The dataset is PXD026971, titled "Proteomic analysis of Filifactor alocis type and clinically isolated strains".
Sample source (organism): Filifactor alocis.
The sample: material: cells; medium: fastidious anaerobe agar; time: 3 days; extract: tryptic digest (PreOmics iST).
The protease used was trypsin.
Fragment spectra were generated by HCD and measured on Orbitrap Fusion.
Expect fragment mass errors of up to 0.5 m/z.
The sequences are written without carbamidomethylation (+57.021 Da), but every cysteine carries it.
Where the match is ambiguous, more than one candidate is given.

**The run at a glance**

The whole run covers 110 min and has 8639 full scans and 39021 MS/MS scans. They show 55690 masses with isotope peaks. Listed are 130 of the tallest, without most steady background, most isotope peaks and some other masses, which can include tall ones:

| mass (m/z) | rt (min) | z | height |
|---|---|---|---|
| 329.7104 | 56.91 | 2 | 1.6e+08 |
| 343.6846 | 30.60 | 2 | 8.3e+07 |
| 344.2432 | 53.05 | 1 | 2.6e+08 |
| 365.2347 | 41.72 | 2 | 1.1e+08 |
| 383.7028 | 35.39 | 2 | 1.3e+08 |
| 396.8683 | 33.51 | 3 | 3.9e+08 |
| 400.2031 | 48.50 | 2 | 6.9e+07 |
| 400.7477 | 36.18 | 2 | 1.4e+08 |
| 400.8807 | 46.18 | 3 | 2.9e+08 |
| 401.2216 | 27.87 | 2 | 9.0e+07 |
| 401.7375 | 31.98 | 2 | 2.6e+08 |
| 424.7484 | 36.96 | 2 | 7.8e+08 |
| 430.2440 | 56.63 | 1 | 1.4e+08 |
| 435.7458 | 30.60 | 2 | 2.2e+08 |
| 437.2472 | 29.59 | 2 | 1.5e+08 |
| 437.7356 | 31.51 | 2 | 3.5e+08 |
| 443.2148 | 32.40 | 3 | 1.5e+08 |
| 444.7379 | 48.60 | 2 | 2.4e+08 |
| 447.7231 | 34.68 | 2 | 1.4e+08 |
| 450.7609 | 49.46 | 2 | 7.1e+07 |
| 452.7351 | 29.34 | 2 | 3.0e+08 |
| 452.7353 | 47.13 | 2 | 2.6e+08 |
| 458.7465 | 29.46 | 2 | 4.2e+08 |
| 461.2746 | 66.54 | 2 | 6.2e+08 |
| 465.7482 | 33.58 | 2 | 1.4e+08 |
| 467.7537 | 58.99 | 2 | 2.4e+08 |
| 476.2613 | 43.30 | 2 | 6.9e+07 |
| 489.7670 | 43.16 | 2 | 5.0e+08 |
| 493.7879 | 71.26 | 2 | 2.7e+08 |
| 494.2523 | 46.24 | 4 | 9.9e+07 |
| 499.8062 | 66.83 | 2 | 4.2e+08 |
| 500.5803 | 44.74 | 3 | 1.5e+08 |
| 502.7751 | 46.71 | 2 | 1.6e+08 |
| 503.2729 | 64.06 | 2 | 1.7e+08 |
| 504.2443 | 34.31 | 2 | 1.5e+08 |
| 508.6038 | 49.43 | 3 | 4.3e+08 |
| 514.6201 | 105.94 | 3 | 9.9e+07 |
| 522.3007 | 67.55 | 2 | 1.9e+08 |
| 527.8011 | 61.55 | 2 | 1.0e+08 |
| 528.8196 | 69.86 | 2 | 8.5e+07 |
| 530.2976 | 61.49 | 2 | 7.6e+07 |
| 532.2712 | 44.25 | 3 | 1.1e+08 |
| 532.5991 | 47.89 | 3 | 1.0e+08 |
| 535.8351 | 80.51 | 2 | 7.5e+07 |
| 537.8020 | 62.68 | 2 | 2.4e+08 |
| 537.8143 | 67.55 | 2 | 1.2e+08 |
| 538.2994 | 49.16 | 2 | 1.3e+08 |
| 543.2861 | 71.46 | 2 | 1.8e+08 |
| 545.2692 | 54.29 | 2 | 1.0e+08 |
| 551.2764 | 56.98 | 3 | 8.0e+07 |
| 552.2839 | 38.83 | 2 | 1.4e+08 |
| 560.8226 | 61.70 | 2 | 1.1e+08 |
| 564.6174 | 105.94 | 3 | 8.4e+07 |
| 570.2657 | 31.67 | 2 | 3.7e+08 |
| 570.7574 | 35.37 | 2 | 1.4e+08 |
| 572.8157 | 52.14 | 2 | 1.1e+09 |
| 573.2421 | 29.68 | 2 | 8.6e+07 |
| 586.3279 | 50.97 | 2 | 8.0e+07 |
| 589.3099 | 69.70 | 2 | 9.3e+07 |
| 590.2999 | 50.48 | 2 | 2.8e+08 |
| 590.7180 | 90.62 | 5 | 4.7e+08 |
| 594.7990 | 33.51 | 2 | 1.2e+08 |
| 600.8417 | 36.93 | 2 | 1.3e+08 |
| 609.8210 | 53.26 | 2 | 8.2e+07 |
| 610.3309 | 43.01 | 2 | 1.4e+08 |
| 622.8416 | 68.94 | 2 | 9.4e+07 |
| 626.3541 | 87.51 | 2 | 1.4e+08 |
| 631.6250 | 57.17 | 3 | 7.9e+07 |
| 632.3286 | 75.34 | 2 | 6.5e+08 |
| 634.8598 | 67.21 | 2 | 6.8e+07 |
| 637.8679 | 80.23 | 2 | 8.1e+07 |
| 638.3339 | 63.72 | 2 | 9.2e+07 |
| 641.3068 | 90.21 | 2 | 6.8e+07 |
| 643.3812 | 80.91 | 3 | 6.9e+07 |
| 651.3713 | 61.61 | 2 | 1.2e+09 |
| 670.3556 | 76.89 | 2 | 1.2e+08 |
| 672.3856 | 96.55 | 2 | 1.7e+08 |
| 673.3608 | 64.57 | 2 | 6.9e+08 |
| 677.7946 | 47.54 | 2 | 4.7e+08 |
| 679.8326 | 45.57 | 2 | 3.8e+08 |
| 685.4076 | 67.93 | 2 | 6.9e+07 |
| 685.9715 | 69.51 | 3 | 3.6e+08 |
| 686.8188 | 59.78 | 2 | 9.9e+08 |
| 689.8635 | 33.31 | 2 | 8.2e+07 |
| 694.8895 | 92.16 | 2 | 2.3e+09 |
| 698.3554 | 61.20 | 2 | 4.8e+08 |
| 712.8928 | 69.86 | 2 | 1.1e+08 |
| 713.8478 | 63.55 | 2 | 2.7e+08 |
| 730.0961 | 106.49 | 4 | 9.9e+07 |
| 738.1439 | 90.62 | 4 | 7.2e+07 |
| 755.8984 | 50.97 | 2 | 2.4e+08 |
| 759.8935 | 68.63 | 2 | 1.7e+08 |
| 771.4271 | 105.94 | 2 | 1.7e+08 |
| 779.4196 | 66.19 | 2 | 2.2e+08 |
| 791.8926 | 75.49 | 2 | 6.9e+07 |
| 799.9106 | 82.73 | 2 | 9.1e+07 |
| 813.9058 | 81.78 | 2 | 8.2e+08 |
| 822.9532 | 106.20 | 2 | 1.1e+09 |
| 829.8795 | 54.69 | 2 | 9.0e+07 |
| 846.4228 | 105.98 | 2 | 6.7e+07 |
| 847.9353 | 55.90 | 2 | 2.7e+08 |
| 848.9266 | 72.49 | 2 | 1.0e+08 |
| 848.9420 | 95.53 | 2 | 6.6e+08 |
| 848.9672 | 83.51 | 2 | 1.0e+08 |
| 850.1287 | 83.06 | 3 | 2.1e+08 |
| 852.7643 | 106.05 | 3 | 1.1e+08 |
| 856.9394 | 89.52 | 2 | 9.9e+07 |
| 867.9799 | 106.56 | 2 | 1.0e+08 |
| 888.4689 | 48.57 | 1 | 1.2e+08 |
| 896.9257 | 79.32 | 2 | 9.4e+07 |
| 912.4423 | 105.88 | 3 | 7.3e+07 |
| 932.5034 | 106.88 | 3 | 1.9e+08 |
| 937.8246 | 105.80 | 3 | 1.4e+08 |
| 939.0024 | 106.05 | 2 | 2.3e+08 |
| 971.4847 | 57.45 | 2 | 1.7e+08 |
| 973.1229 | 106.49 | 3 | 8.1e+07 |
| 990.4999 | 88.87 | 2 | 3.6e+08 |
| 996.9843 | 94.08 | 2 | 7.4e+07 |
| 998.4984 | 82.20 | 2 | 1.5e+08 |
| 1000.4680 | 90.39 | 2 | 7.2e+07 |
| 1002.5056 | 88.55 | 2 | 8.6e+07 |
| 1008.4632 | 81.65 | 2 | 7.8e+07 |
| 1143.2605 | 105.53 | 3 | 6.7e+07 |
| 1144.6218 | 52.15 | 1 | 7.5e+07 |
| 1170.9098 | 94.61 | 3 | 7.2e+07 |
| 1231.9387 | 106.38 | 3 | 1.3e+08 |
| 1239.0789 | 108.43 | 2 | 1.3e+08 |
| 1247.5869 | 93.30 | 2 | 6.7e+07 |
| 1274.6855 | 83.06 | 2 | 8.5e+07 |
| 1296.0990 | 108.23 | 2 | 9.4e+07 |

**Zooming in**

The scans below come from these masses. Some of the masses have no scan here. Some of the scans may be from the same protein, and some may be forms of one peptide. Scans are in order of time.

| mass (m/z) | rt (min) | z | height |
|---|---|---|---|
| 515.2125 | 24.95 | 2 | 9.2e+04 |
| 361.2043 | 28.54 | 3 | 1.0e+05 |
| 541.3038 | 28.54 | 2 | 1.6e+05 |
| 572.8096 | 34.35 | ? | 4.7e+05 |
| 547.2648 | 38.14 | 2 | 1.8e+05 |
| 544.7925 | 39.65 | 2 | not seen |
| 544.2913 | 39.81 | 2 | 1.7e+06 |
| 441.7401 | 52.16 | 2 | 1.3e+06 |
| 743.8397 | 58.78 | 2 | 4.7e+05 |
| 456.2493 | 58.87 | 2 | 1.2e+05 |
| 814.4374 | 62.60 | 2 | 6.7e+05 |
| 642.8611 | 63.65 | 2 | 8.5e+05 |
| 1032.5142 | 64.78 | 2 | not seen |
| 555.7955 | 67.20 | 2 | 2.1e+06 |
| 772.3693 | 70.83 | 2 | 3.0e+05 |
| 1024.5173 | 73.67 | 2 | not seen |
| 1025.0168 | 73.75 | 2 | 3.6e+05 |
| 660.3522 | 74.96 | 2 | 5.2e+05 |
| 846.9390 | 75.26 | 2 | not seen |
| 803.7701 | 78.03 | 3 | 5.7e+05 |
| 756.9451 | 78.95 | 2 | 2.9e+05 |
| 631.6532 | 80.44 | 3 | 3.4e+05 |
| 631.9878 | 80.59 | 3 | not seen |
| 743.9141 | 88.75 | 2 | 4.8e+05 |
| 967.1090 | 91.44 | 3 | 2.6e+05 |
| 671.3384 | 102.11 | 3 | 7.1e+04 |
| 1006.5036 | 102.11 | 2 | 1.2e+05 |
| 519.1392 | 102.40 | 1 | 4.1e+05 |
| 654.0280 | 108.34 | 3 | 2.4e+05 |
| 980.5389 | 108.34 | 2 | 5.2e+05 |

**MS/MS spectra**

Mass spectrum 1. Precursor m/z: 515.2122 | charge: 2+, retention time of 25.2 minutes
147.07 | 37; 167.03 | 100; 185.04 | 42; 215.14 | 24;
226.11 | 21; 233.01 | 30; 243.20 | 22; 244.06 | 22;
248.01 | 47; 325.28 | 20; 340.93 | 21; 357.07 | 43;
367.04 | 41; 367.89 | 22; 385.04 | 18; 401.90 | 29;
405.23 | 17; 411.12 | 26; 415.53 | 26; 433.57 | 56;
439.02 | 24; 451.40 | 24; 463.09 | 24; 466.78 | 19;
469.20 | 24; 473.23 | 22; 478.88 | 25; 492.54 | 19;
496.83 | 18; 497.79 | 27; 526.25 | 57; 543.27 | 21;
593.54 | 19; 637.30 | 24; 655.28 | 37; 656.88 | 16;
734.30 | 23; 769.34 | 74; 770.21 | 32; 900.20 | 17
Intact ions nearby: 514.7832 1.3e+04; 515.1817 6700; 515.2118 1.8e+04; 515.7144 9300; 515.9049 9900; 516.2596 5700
Assigned peaks: 147.07 y1, 248.01 y2, 411.12 y3, 526.25 y4, 655.28 y5, 769.34 y6, 637.30 y5-H2O, 243.20 b2-H2O, 357.07 b3-H2O, 233.01 a2, 770.21 y6 M+1
Plausible peptides: {"EMNEDYTK": "near certain, 99%"}
Source protein: Serine/threonine phosphatase stp (stp, D6GS85)

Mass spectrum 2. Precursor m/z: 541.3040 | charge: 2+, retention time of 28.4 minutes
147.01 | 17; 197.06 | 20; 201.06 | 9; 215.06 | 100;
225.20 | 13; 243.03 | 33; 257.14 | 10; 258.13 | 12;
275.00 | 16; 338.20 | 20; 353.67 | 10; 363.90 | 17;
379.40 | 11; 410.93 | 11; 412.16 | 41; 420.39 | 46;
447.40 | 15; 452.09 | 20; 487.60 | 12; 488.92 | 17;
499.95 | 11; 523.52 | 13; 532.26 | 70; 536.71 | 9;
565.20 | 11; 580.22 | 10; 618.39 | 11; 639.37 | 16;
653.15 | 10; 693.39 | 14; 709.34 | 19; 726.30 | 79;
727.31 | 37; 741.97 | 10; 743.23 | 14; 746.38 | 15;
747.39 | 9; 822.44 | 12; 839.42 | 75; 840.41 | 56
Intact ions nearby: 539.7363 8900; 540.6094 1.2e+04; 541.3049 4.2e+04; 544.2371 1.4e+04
Assigned peaks: 147.01 y1, 275.00 y2, 412.16 y3, 639.37 y5, 726.30 y6, 363.90 y6^2, 839.42 y7, 420.39 y7^2, 243.03 b2, 257.14 y2-H2O, 338.20 b3-H2O, 215.06 a2, 532.26 precursor-H2O^2, 727.31 y6 M+1
Plausible peptides: {"EIISNLHQK": "near certain, 99%"}
Source protein: Serine/threonine phosphatase stp (stp, D6GS85)

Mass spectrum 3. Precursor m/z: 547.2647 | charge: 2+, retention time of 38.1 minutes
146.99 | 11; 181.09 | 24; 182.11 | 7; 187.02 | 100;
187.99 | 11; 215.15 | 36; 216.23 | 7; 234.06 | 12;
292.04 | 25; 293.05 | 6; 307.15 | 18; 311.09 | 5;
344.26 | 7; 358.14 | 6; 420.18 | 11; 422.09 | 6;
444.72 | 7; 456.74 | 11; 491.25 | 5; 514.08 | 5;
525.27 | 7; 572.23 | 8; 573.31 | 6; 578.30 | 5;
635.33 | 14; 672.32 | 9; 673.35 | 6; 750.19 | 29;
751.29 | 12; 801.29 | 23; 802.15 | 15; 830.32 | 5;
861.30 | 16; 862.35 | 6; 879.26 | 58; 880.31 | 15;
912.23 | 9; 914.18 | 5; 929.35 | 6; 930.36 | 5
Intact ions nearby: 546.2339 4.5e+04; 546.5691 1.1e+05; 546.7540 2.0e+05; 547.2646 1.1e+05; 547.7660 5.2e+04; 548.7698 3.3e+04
Assigned peaks: 146.99 y1, 307.15 y2, 420.18 y3, 491.25 y4, 578.30 y5, 635.33 y6, 750.19 y7, 879.26 y8, 215.15 b2, 344.26 b3, 861.30 y8-H2O, 929.35 b9-H2O, 187.02 a2, 751.29 y7 M+1, 880.31 y8 M+1
Plausible peptides: {"TLEDGSALCK": "near certain, 99%"}
Source protein: Pyrimidine-nucleoside phosphorylase (pyn, D6GQN5)

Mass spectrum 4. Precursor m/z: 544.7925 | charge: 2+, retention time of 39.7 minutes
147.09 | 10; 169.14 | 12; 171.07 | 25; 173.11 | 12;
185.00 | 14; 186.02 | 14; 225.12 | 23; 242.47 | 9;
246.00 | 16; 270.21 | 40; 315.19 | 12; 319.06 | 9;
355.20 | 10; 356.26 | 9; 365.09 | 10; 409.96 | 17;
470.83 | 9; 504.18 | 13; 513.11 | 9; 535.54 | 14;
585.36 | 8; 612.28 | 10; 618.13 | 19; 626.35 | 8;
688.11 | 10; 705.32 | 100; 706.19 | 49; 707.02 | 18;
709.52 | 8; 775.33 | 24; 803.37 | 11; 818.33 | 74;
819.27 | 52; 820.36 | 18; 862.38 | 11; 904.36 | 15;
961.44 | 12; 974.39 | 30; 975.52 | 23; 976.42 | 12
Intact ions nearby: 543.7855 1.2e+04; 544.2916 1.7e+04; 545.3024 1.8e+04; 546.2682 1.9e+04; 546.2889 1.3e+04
Assigned peaks: 246.00 y2, 504.18 y4, 618.13 y5, 705.32 y6, 818.33 y7, 409.96 y7^2, 974.39 y9, 171.07 b2, 270.21 b3, 365.09 b4-H2O, 355.20 a4, 535.54 precursor-H2O^2, 706.19 y6 M+1, 975.52 y9 M+1
Plausible peptides: {"LGVISNEEAR picked at isotope +1": "near certain, 99%"}
Source protein: Serine/threonine phosphatase stp (stp, D6GS85)

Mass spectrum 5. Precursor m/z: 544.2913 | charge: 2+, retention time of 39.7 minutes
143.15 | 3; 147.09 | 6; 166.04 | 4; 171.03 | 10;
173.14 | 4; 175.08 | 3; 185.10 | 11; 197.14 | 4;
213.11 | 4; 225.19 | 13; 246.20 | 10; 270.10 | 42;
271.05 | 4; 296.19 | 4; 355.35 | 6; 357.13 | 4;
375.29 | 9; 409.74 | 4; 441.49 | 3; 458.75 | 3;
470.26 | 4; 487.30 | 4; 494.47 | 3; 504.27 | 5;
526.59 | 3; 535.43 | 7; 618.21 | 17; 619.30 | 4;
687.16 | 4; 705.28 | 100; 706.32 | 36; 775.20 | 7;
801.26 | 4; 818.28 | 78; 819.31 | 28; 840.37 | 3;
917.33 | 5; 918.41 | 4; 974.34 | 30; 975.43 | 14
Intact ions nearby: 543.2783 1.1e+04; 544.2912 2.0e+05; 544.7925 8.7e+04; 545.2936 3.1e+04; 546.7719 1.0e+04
Assigned peaks: 175.08 y1, 246.20 y2, 375.29 y3, 504.27 y4, 618.21 y5, 705.28 y6, 818.28 y7, 409.74 y7^2, 917.33 y8, 974.34 y9, 171.03 b2, 270.10 b3, 470.26 b5, 357.13 y3-H2O, 687.16 y6-H2O, 801.26 y7-NH3, 143.15 a2, 355.35 a4, 535.43 precursor-H2O^2, 619.30 y5 M+1, 706.32 y6 M+1, 819.31 y7 M+1, 975.43 y9 M+1
Plausible peptides: {"LGVISNEEAR": "near certain, 99%"}
Source protein: Serine/threonine phosphatase stp (stp, D6GS85)

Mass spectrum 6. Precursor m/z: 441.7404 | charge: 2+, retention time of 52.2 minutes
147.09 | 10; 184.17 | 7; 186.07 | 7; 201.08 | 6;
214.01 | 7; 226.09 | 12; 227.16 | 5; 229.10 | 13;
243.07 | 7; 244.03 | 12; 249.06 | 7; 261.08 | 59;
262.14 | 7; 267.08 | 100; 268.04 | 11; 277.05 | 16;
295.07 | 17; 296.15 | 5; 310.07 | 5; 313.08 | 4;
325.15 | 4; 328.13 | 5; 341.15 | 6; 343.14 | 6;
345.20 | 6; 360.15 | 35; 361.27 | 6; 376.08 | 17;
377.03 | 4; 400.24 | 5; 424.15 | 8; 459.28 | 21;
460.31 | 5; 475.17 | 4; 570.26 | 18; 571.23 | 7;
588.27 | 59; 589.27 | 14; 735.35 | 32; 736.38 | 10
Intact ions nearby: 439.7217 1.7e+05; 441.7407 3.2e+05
Assigned peaks: 147.09 y1, 261.08 y2, 360.15 y3, 459.28 y4, 588.27 y5, 735.35 y6, 295.07 b2, 424.15 b3, 243.07 y2-H2O, 244.03 y2-NH3, 343.14 y3-NH3, 570.26 y5-H2O, 277.05 b2-H2O, 267.08 a2, 361.27 y3 M+1, 460.31 y4 M+1, 589.27 y5 M+1
Plausible peptides: {"FFEVVNK": "near certain, 99%"}
Source protein: Pyrimidine-nucleoside phosphorylase (pyn, D6GQN5)

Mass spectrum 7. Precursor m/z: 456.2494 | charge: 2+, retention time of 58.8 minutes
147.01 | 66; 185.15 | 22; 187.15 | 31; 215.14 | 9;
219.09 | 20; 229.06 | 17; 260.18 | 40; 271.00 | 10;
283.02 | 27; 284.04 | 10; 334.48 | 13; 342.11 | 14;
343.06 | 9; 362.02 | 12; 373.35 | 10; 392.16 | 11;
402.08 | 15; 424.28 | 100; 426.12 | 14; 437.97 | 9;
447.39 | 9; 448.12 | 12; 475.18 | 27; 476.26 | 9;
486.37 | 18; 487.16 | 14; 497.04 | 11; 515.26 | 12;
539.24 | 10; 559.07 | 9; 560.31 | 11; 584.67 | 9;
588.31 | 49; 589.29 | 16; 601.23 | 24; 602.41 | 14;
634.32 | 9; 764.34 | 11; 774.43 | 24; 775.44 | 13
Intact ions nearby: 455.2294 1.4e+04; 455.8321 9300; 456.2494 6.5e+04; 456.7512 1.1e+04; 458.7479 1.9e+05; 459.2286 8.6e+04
Assigned peaks: 147.01 y1, 260.18 y2, 373.35 y3, 486.37 y4, 764.34 y6, 426.12 b3, 539.24 b4, 634.32 b5-H2O, 283.02 a2, 447.39 precursor-H2O^2
Plausible peptides: {"M[+15.9949]YDLIIK": "near certain, 99%"}
Source protein: Pyrimidine-nucleoside phosphorylase (pyn, D6GQN5)

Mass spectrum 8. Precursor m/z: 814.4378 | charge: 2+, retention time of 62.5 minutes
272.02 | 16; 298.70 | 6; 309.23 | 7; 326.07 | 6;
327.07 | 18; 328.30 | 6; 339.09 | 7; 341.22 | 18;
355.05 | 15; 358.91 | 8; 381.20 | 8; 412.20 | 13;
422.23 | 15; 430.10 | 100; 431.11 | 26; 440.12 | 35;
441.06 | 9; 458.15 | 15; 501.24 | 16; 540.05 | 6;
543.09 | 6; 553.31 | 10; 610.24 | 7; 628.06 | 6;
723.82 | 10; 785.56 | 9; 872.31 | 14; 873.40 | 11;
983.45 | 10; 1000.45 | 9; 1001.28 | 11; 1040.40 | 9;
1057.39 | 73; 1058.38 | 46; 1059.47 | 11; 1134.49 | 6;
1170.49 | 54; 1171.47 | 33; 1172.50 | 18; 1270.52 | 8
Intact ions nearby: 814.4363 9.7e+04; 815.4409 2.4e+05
Assigned peaks: 430.10 y4, 501.24 y5, 872.31 y9, 1000.45 y10, 1057.39 y11, 1170.49 y12, 272.02 b3, 458.15 b5, 628.06 b7, 412.20 y4-H2O, 983.45 y10-NH3, 1040.40 y11-NH3, 440.12 b5-H2O, 553.31 b6-H2O, 610.24 b7-H2O, 543.09 a6, 431.11 y4 M+1, 441.06 b5-H2O M+1, 1058.38 y11 M+1, 1171.47 y12 M+1
Plausible peptides: {"TGLSVIGQSGNLAPADK": "near certain, 99%"}
Source protein: Pyrimidine-nucleoside phosphorylase (pyn, D6GQN5)

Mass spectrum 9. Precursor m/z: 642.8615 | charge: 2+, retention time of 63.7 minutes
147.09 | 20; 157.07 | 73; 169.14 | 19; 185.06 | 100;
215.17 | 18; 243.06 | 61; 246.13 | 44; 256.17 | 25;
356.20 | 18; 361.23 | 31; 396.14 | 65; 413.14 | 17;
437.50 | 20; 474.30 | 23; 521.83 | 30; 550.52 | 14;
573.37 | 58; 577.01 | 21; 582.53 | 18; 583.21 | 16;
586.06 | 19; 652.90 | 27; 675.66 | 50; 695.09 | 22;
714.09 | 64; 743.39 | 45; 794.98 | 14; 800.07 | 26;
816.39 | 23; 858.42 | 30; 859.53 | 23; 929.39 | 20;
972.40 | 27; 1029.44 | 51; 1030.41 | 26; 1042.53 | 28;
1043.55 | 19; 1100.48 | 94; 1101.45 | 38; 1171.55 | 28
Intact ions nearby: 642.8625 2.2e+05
Assigned peaks: 147.09 y1, 246.13 y2, 361.23 y3, 474.30 y4, 573.37 y5, 743.39 y7, 858.42 y8, 972.40 y9, 1029.44 y10, 1100.48 y11, 1171.55 y12, 185.06 b2, 256.17 b3, 157.07 a2, 1030.41 y10 M+1, 1101.45 y11 M+1
Plausible peptides: {"LAAGNDGIVLDVK": "near certain, 99%"}
Source protein: Pyrimidine-nucleoside phosphorylase (pyn, D6GQN5)

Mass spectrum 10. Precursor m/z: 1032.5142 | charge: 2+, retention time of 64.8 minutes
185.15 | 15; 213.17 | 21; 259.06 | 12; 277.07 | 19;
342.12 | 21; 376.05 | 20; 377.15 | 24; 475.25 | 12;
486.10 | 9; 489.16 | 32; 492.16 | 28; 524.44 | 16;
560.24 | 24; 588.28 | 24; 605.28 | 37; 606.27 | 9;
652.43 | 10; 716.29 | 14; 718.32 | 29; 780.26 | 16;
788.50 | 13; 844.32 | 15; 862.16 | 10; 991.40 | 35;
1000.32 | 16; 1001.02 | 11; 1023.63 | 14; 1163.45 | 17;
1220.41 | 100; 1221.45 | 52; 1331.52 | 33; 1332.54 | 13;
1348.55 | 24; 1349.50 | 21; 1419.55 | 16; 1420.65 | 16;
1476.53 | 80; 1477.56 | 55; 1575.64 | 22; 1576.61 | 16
Assigned peaks: 377.15 y3, 492.16 y4, 605.28 y5, 718.32 y6, 991.40 y9, 1163.45 y11, 1220.41 y12, 1348.55 y13, 1419.55 y14, 1476.53 y15, 1575.64 y16, 788.50 y16^2, 862.16 y17^2, 213.17 b2, 342.12 b3, 489.16 b4, 588.28 b5, 716.29 b7, 844.32 b8, 259.06 y2-NH3, 475.25 y4-NH3, 1331.52 y13-NH3, 185.15 a2, 560.24 a5, 1023.63 precursor-H2O^2, 606.27 y5 M+1, 1221.45 y12 M+1, 1332.54 y13-NH3 M+1, 1349.50 y13 M+1, 1420.65 y14 M+1, 1477.56 y15 M+1, 1576.61 y16 M+1
Plausible peptides: {"LVEM[+15.9949]VGAQGGDSSVILDTEK": "near certain, 99%"}
Source protein: Pyrimidine-nucleoside phosphorylase (pyn, D6GQN5)

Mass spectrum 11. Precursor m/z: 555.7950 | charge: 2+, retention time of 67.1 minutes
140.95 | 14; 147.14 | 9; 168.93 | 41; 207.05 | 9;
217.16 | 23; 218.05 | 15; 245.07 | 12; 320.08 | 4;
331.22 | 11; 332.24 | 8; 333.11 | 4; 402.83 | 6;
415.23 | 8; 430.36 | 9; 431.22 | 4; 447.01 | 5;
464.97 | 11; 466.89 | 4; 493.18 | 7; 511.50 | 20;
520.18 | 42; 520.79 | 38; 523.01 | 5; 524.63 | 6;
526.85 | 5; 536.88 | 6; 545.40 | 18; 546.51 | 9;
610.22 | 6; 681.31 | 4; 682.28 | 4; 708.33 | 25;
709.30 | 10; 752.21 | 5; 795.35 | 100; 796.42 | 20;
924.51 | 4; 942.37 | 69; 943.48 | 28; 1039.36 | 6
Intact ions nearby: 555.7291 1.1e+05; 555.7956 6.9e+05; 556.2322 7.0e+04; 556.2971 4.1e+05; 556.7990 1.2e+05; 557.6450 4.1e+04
Assigned peaks: 147.14 y1, 331.22 y3, 430.36 y4, 545.40 y5, 708.33 y6, 795.35 y7, 942.37 y8, 1039.36 y9, 520.18 y9^2, 168.93 b2, 681.31 b6, 924.51 y8-H2O, 511.50 y9-H2O^2, 140.95 a2, 752.21 a7, 709.30 y6 M+1, 796.42 y7 M+1, 943.48 y8 M+1
Plausible peptides: {"APFSYDVLAK": "near certain, 99%"}
Source protein: Pyrimidine-nucleoside phosphorylase (pyn, D6GQN5)

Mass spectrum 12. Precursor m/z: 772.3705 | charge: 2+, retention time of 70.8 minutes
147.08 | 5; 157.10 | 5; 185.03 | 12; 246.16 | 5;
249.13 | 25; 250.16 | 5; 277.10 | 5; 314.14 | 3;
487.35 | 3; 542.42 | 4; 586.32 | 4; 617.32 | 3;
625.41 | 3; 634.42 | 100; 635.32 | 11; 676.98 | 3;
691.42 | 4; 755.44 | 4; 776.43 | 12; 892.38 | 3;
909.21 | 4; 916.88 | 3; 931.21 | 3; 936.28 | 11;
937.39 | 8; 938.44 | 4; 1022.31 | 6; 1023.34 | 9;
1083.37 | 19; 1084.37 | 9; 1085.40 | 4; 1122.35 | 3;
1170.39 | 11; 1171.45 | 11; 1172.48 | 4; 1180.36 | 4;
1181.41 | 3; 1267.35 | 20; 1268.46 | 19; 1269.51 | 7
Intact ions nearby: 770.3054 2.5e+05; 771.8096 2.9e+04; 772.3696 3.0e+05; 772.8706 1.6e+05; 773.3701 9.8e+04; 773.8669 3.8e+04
Assigned peaks: 147.08 y1, 246.16 y2, 487.35 y4, 776.43 y6, 936.28 y7, 1083.37 y8, 542.42 y8^2, 1170.39 y9, 1267.35 y10, 634.42 y10^2, 277.10 b2, 249.13 a2, 937.39 y7 M+1, 1084.37 y8 M+1, 1268.46 y10 M+1
Plausible peptides: {"YLPSFCCEQLVK": "near certain, 99%"}
Source protein: Serine/threonine phosphatase stp (stp, D6GS85)

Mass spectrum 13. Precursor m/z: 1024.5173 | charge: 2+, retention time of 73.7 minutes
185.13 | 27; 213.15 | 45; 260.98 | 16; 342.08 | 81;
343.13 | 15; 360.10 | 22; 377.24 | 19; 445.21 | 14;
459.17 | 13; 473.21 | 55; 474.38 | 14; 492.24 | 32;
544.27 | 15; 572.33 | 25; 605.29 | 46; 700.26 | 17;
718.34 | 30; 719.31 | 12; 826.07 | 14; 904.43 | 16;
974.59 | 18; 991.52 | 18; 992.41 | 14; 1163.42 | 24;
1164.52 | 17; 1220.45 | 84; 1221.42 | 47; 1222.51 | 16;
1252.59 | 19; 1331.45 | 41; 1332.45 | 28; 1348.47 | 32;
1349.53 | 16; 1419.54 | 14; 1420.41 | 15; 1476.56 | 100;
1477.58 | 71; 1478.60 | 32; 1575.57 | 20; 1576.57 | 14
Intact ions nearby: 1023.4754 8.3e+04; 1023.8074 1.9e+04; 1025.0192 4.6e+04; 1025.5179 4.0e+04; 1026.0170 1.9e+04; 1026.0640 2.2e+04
Compared with scan 10, the neutral mass is about 15.99 Da lighter. Recurring here: that scan's y6, y9, y11, y12, y13, y14, y15 and y16. Shifted by that mass: that scan's b4 to 473.21, b5 to 572.33, b7 to 700.26.
Assigned peaks: 377.24 y3, 492.24 y4, 605.29 y5, 718.34 y6, 904.43 y8, 991.52 y9, 1163.42 y11, 1220.45 y12, 1348.47 y13, 1419.54 y14, 1476.56 y15, 1575.57 y16, 213.15 b2, 342.08 b3, 473.21 b4, 572.33 b5, 700.26 b7, 360.10 y3-NH3, 974.59 y9-NH3, 185.13 a2, 445.21 a4, 544.27 a5, 474.38 b4 M+1, 719.31 y6 M+1, 992.41 y9 M+1, 1164.52 y11 M+1, 1221.42 y12 M+1, 1349.53 y13 M+1, 1420.41 y14 M+1, 1477.58 y15 M+1, 1576.57 y16 M+1
Plausible peptides: {"LVEMVGAQGGDSSVILDTEK": "near certain, 99%"}
Source protein: Pyrimidine-nucleoside phosphorylase (pyn, D6GQN5)

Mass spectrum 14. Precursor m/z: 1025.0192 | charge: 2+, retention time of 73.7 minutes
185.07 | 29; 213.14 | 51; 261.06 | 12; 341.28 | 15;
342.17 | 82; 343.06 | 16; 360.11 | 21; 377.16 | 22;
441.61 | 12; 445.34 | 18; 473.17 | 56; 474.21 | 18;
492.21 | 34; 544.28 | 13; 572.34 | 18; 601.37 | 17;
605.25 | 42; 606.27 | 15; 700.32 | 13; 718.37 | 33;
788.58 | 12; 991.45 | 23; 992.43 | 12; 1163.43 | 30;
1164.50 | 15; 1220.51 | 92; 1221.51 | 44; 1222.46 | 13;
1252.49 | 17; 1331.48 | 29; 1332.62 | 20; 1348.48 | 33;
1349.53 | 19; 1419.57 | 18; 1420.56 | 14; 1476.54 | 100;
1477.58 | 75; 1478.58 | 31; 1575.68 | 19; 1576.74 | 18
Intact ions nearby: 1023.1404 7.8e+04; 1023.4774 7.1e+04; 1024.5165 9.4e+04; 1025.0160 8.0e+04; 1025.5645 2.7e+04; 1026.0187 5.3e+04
Assigned peaks: 377.16 y3, 492.21 y4, 605.25 y5, 718.37 y6, 991.45 y9, 1163.43 y11, 1220.51 y12, 1348.48 y13, 1419.57 y14, 1476.54 y15, 1575.68 y16, 788.58 y16^2, 213.14 b2, 342.17 b3, 473.17 b4, 572.34 b5, 700.32 b7, 360.11 y3-NH3, 1331.48 y13-NH3, 185.07 a2, 544.28 a5, 601.37 a6, 474.21 b4 M+1, 606.27 y5 M+1, 992.43 y9 M+1, 1164.50 y11 M+1, 1221.51 y12 M+1, 1332.62 y13-NH3 M+1, 1349.53 y13 M+1, 1420.56 y14 M+1, 1477.58 y15 M+1, 1576.74 y16 M+1
Plausible peptides: {"LVEMVGAQGGDSSVILDTEK picked at isotope +1": "near certain, 99%"}
Source protein: Pyrimidine-nucleoside phosphorylase (pyn, D6GQN5)

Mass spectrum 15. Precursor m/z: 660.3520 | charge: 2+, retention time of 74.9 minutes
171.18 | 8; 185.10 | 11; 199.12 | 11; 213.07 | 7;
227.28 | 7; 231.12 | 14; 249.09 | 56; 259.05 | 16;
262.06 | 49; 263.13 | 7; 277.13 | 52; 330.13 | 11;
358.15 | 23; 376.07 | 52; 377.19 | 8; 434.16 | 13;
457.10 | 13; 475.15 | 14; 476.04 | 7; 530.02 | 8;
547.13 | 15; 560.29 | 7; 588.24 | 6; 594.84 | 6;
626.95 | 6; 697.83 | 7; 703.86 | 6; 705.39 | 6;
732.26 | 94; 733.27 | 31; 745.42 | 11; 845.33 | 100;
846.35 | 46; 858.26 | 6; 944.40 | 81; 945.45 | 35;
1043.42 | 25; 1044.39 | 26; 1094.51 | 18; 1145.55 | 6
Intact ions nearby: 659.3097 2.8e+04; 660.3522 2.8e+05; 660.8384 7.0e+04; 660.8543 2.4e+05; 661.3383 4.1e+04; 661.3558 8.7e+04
Assigned peaks: 262.06 y2, 434.16 y4, 547.13 y5, 732.26 y7, 845.33 y8, 944.40 y9, 1043.42 y10, 277.13 b2, 376.07 b3, 475.15 b4, 588.24 b5, 1145.55 b11, 259.05 b2-H2O, 358.15 b3-H2O, 457.10 b4-H2O, 249.09 a2, 560.29 a5, 745.42 a7, 733.27 y7 M+1, 846.35 y8 M+1, 945.45 y9 M+1
Plausible peptides: {"EFVVIANIGDSR": "near certain, 99%"}
Source protein: Serine/threonine phosphatase stp (stp, D6GS85)

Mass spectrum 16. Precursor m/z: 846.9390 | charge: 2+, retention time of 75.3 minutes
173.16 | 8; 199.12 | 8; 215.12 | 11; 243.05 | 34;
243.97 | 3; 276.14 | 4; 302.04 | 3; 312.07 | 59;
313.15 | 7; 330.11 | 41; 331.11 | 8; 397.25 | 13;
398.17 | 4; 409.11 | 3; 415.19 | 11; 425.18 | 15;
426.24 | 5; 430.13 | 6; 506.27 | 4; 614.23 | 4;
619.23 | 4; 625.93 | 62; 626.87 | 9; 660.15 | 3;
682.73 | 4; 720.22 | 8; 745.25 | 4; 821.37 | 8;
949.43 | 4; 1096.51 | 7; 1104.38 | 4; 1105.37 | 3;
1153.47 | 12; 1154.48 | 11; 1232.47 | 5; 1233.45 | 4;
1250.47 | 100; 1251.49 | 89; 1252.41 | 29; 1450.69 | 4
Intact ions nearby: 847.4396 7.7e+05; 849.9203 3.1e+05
Assigned peaks: 276.14 y2, 506.27 y4, 619.23 y5, 720.22 y6, 821.37 y7, 949.43 y8, 1096.51 y9, 1153.47 y10, 1250.47 y11, 625.93 y11^2, 1450.69 y13, 243.05 b2, 330.11 b3, 1232.47 y11-H2O, 312.07 b3-H2O, 425.18 b4-H2O, 215.12 a2, 302.04 a3, 415.19 a4, 426.24 b4-H2O M+1, 1251.49 y11 M+1
Plausible peptides: {"LESIPGFQTTLTEEK": "near certain, 99%"}
Source protein: Pyrimidine-nucleoside phosphorylase (pyn, D6GQN5)

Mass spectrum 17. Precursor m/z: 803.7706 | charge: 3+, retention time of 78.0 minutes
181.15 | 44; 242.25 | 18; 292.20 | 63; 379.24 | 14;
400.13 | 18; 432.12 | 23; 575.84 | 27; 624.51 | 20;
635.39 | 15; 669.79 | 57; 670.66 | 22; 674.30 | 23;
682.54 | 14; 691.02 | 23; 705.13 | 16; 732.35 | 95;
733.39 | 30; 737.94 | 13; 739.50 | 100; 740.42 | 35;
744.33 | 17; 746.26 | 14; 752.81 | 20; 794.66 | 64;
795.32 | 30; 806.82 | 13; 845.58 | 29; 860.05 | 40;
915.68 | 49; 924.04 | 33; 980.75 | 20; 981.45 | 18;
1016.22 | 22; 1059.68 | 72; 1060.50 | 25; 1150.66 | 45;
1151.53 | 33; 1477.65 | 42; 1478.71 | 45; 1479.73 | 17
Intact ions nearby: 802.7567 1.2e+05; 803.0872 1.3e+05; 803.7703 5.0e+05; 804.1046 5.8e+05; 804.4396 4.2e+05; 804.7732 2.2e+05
Assigned peaks: 635.39 y5, 732.35 y6, 845.58 y7, 1150.66 y10, 575.84 y10^2, 691.02 y12^2, 1477.65 y13, 739.50 y13^2, 860.05 y15^2, 924.04 y16^2, 980.75 y17^2, 1016.22 y18^2, 1059.68 y19^2, 292.20 b2, 379.24 b3, 432.12 b4-H2O, 674.30 b6-NH3, 669.79 b12-H2O^2, 733.39 y6 M+1, 1151.53 y10 M+1, 1478.71 y13 M+1
Plausible peptides: {"YQSAIQIQPTEPAHIPLIYAR": "near certain, 99%"}
Source protein: Pyrimidine-nucleoside phosphorylase (pyn, D6GQN5)

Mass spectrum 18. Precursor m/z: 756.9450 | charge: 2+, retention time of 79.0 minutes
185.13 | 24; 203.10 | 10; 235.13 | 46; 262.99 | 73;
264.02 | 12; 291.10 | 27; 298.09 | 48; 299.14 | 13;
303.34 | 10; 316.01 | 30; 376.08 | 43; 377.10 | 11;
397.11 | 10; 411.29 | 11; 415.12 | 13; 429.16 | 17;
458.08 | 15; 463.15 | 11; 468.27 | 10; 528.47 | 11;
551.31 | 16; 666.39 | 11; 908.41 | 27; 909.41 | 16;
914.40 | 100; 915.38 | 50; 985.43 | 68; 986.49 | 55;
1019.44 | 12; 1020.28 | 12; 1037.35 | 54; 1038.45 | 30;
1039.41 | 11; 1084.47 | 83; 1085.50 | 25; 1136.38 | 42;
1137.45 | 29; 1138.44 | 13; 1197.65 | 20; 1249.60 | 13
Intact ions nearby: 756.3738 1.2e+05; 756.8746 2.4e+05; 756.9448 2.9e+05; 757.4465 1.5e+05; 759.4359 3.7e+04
Assigned peaks: 463.15 y4, 914.40 y9, 985.43 y10, 1084.47 y11, 1197.65 y12, 203.10 b2, 316.01 b3, 429.16 b4, 908.41 b9, 185.13 b2-H2O, 298.09 b3-H2O, 411.29 b4-H2O, 1249.60 b13-H2O, 909.41 b9 M+1, 915.38 y9 M+1, 1085.50 y11 M+1
Plausible peptides: {"TTLIVAPIVAACGVK": "near certain, 99%"}
Source protein: Pyrimidine-nucleoside phosphorylase (pyn, D6GQN5)

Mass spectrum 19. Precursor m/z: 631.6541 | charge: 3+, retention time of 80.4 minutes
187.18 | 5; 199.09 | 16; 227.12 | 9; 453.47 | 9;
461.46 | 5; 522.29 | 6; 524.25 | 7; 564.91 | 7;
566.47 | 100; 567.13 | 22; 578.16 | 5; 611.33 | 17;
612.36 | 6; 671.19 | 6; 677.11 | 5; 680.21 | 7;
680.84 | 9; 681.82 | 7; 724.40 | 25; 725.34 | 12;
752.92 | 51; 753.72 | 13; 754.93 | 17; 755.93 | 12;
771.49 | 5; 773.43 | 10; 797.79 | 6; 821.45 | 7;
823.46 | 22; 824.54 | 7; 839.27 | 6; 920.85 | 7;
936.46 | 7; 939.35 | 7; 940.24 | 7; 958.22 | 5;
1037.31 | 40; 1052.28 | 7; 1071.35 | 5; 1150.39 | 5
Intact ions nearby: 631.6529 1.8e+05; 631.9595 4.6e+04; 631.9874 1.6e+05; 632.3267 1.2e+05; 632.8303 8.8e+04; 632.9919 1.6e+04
Assigned peaks: 524.25 y4, 611.33 y5, 724.40 y6, 936.46 y8, 1037.31 y9, 567.13 b5, 754.93 b7, 227.12 b2-H2O, 680.21 b6-H2O, 839.27 b8-NH3, 939.35 b9-H2O, 940.24 b9-NH3, 1052.28 b10-H2O, 823.46 y7 or b15^2, 612.36 y5 M+1, 725.34 y6 M+1
Plausible peptides: {"EDQHGMGTTLVLSYLTK": "near certain, 99%"}
Source protein: Serine/threonine phosphatase stp (stp, D6GS85)

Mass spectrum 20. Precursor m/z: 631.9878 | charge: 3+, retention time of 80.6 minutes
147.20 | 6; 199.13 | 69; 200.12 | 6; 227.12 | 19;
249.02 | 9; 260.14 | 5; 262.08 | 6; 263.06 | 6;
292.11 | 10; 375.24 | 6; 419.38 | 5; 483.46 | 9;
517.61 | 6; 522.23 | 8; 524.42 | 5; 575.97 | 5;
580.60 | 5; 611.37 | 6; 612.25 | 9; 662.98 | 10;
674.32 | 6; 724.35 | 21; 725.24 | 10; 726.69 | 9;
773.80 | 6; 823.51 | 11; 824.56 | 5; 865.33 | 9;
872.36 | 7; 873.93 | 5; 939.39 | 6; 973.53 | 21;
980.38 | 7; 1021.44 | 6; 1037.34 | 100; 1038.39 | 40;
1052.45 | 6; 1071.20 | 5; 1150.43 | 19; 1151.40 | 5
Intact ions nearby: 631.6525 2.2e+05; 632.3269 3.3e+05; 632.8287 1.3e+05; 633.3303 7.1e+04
Assigned peaks: 147.20 y1, 524.42 y4, 611.37 y5, 724.35 y6, 1037.34 y9, 227.12 b2-H2O, 939.39 b9-H2O, 1052.45 b10-H2O, 823.51 y7 or b15^2, 865.33 b16-H2O^2 or b16-NH3^2, 725.24 y6 M+1, 1038.39 y9 M+1
Plausible peptides: {"EDQHGMGTTLVLSYLTK picked at isotope +1": "very likely, 90%"}
Source protein: Serine/threonine phosphatase stp (stp, D6GS85)

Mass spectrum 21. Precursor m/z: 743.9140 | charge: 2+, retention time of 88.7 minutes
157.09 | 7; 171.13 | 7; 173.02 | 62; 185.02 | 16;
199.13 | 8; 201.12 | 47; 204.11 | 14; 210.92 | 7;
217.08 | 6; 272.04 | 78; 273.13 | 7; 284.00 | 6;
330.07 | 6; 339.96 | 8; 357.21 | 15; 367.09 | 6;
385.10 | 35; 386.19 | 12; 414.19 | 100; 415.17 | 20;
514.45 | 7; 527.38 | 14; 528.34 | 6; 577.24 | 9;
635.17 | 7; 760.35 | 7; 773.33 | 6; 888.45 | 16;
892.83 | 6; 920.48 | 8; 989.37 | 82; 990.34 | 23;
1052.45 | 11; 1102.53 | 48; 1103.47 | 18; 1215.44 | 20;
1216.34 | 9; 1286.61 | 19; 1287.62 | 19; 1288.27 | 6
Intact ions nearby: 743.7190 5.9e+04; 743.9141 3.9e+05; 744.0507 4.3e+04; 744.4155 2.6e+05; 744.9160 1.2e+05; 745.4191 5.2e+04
Assigned peaks: 204.11 y2, 414.19 y4, 527.38 y5, 773.33 y7, 888.45 y8, 989.37 y9, 1102.53 y10, 1215.44 y11, 1286.61 y12, 201.12 b2, 272.04 b3, 385.10 b4, 367.09 b4-H2O, 173.02 a2, 357.21 a4, 386.19 b4 M+1, 415.17 y4 M+1, 528.34 y5 M+1, 990.34 y9 M+1, 1103.47 y10 M+1, 1216.34 y11 M+1, 1287.62 y12 M+1
Plausible peptides: {"TVALITDMDIPLGK": "near certain, 99%"}
Source protein: Pyrimidine-nucleoside phosphorylase (pyn, D6GQN5)

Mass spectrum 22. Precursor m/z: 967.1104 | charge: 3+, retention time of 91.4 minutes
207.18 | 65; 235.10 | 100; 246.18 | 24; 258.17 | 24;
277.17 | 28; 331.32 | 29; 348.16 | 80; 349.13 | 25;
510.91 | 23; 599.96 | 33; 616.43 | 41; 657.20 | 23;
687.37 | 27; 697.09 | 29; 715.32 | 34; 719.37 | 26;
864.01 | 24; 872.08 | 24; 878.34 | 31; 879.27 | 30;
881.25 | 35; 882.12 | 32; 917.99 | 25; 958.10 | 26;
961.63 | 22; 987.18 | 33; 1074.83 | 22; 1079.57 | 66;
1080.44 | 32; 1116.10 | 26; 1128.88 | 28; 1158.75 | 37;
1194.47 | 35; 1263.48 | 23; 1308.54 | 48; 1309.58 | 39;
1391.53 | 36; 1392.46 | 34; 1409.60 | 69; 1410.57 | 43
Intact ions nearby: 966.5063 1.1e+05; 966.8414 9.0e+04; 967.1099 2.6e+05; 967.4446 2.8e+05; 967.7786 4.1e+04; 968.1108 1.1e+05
Assigned peaks: 246.18 y2, 616.43 y5, 715.32 y6, 878.34 y7, 1079.57 y9, 1194.47 y10, 1308.54 y11, 1409.60 y12, 235.10 b2, 348.16 b3, 987.18 b8, 1263.48 b10, 1391.53 b11, 207.18 a2, 1080.44 y9 M+1, 1309.58 y11 M+1, 1392.46 b11 M+1, 1410.57 y12 M+1
Plausible peptides: {"AYLYCDNSFEQVTNDNSYVQELVK": "near certain, 99%"}
Source protein: Serine/threonine phosphatase stp (stp, D6GS85)

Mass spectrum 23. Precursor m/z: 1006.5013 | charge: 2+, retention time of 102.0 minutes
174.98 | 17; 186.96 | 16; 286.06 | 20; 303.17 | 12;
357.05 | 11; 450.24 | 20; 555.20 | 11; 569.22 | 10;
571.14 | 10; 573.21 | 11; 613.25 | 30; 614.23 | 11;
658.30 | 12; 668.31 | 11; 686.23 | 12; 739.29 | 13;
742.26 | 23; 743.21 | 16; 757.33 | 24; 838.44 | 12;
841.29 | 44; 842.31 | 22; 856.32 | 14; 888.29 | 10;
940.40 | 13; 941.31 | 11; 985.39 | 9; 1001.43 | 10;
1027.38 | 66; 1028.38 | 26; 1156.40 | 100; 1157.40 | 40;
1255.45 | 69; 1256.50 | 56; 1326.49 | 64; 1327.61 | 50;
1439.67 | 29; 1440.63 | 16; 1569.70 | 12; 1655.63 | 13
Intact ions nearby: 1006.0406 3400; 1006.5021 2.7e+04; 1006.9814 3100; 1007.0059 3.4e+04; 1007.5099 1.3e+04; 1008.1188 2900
Assigned peaks: 174.98 y1, 303.17 y2, 450.24 y3, 613.25 y4, 742.26 y5, 841.29 y6, 940.40 y7, 1027.38 y8, 1156.40 y9, 1255.45 y10, 1326.49 y11, 1439.67 y12, 1655.63 y14, 186.96 b2, 286.06 b3, 357.05 b4, 573.21 b6, 686.23 b7, 757.33 b8, 856.32 b9, 985.39 b10, 555.20 b6-H2O, 668.31 b7-H2O, 739.29 b8-H2O, 838.44 b9-H2O, 658.30 a7, 614.23 y4 M+1, 842.31 y6 M+1, 1028.38 y8 M+1, 1157.40 y9 M+1, 1256.50 y10 M+1, 1327.61 y11 M+1, 1440.63 y12 M+1
Plausible peptides: {"GEVASELAVESVVEYFQR": "near certain, 99%"}
Source protein: Serine/threonine phosphatase stp (stp, D6GS85)

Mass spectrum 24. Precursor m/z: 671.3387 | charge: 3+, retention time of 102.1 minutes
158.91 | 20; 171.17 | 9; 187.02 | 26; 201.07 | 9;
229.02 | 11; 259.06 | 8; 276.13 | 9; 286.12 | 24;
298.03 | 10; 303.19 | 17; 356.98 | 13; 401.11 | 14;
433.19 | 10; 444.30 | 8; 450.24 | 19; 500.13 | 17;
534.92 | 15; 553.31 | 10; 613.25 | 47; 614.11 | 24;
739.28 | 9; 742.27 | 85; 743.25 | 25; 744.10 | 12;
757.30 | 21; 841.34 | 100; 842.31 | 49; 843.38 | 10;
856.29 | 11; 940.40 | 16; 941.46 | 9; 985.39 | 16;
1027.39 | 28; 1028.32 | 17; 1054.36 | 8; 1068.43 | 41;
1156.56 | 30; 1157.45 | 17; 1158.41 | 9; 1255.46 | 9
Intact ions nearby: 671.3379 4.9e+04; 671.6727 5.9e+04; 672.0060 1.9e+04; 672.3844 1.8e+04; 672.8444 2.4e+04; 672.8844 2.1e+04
The same neutral mass as scan 23, in a different charge state and at about the same time. Recurring here: that scan's y3, y4, y5, y6, y7, y8, y9 and y10.
Assigned peaks: 303.19 y2, 450.24 y3, 613.25 y4, 742.27 y5, 841.34 y6, 940.40 y7, 1027.39 y8, 1156.56 y9, 1255.46 y10, 187.02 b2, 356.98 b4, 757.30 b8, 856.29 b9, 985.39 b10, 433.19 y3-NH3, 739.28 b8-H2O, 158.91 a2, 286.12 b3 or y2-NH3, 614.11 y4 M+1, 743.25 y5 M+1, 842.31 y6 M+1, 941.46 y7 M+1, 1028.32 y8 M+1, 1157.45 y9 M+1
Plausible peptides: {"GEVASELAVESVVEYFQR": "near certain, 99%"}
Source protein: Serine/threonine phosphatase stp (stp, D6GS85)

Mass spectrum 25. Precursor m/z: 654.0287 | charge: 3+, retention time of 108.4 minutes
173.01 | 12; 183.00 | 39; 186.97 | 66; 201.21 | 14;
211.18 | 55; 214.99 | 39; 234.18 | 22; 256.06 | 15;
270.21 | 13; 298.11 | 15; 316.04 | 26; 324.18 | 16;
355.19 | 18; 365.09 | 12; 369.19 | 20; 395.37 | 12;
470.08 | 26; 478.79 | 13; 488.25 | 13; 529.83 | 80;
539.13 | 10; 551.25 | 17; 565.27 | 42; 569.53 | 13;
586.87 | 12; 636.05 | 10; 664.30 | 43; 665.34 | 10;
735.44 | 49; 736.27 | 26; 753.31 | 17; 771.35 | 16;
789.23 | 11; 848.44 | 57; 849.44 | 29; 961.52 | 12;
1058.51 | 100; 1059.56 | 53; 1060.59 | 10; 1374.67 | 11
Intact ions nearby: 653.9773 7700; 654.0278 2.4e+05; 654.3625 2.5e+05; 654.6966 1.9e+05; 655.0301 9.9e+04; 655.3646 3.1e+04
Assigned peaks: 234.18 y2, 365.09 y3, 183.00 y3^2, 565.27 y5, 664.30 y6, 735.44 y7, 848.44 y8, 961.52 y9, 1058.51 y10, 529.83 y10^2, 214.99 b2, 316.04 b3, 488.25 b5, 789.23 b8, 395.37 b8^2, 298.11 b3-H2O, 369.19 b4-H2O, 470.08 b5-H2O, 771.35 b8-H2O, 186.97 a2, 665.34 y6 M+1, 736.27 y7 M+1, 849.44 y8 M+1, 1059.56 y10 M+1
Plausible peptides: {"DVTATVDSIPLIAVSIMSK": "near certain, 99%"}
Source protein: Pyrimidine-nucleoside phosphorylase (pyn, D6GQN5)

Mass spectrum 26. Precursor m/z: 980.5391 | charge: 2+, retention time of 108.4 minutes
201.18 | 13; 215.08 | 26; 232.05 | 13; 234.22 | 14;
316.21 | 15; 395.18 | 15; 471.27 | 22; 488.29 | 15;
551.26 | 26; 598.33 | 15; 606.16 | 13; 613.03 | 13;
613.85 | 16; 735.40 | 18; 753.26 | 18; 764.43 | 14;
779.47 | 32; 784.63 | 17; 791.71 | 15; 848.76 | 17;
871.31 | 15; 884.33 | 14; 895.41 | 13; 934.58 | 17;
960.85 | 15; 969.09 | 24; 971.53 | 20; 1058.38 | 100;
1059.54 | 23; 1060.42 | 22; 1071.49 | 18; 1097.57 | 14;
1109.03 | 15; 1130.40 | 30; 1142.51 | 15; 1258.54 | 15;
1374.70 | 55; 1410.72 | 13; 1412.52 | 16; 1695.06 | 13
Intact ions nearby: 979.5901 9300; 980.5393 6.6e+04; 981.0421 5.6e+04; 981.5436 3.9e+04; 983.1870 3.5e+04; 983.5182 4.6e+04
Same neutral mass as scan 25, in a different charge state and at about the same time. Recurring here: that scan's b2, b3, b5, y2, y7 and y10.
Assigned peaks: 234.22 y2, 735.40 y7, 1058.38 y10, 1258.54 y12, 215.08 b2, 316.21 b3, 488.29 b5, 884.33 b9-H2O, 971.53 precursor-H2O^2, 1059.54 y10 M+1
Plausible peptides: {"DVTATVDSIPLIAVSIMSK": "very likely, 90%"}
Source protein: Pyrimidine-nucleoside phosphorylase (pyn, D6GQN5)

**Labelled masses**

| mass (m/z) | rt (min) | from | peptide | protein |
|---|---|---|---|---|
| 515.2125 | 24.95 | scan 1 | EMNEDYTK | stp |
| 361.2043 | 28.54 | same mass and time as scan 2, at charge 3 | EIISNLHQK | stp |
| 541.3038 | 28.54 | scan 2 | EIISNLHQK | stp |
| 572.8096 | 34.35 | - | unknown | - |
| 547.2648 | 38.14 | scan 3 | TLEDGSALCK | pyn |
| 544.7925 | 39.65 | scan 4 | LGVISNEEAR picked at isotope +1 | stp |
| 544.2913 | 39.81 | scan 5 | LGVISNEEAR | stp |
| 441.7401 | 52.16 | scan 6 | FFEVVNK | pyn |
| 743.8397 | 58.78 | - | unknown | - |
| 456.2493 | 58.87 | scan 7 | M[+15.9949]YDLIIK | pyn |
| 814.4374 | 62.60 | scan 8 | TGLSVIGQSGNLAPADK | pyn |
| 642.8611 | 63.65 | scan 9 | LAAGNDGIVLDVK | pyn |
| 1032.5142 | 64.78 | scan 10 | LVEM[+15.9949]VGAQGGDSSVILDTEK | pyn |
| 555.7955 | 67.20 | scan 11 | APFSYDVLAK | pyn |
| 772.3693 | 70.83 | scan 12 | YLPSFCCEQLVK | stp |
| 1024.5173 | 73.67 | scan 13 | LVEMVGAQGGDSSVILDTEK | pyn |
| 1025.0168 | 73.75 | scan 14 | LVEMVGAQGGDSSVILDTEK picked at isotope +1 | pyn |
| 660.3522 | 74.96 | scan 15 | EFVVIANIGDSR | stp |
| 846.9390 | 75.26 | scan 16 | LESIPGFQTTLTEEK | pyn |
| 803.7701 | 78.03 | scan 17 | YQSAIQIQPTEPAHIPLIYAR | pyn |
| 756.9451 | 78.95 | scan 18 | TTLIVAPIVAACGVK | pyn |
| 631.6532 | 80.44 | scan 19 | EDQHGMGTTLVLSYLTK | stp |
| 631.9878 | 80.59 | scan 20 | EDQHGMGTTLVLSYLTK picked at isotope +1 | stp |
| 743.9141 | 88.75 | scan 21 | TVALITDMDIPLGK | pyn |
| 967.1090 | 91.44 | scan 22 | AYLYCDNSFEQVTNDNSYVQELVK | stp |
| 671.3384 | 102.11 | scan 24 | GEVASELAVESVVEYFQR | stp |
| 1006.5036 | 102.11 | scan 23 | GEVASELAVESVVEYFQR | stp |
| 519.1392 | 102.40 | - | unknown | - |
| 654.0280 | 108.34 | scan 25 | DVTATVDSIPLIAVSIMSK | pyn |
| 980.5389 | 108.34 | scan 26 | DVTATVDSIPLIAVSIMSK | pyn |

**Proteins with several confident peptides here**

- Scans 1, 2, 4, 5, 12, 15, 19, 20, 22, 23 and 24: 8 peptides of Serine/threonine phosphatase stp (stp, D6GS85). These scans cover residues 14-21, 44-61, 64-72, 100-162 and 219-230 of its 248 residues.
- Scans 3, 6, 7, 8, 9, 10, 11, 13, 14, 16, 17, 18, 21, 25 and 26: 12 peptides of Pyrimidine-nucleoside phosphorylase (pyn, D6GQN5). These scans cover residues 5-11, 93-107, 126-164, 171-189, 191-203, 234-247, 300-329, 333-342 and 413-433 of its 442 residues.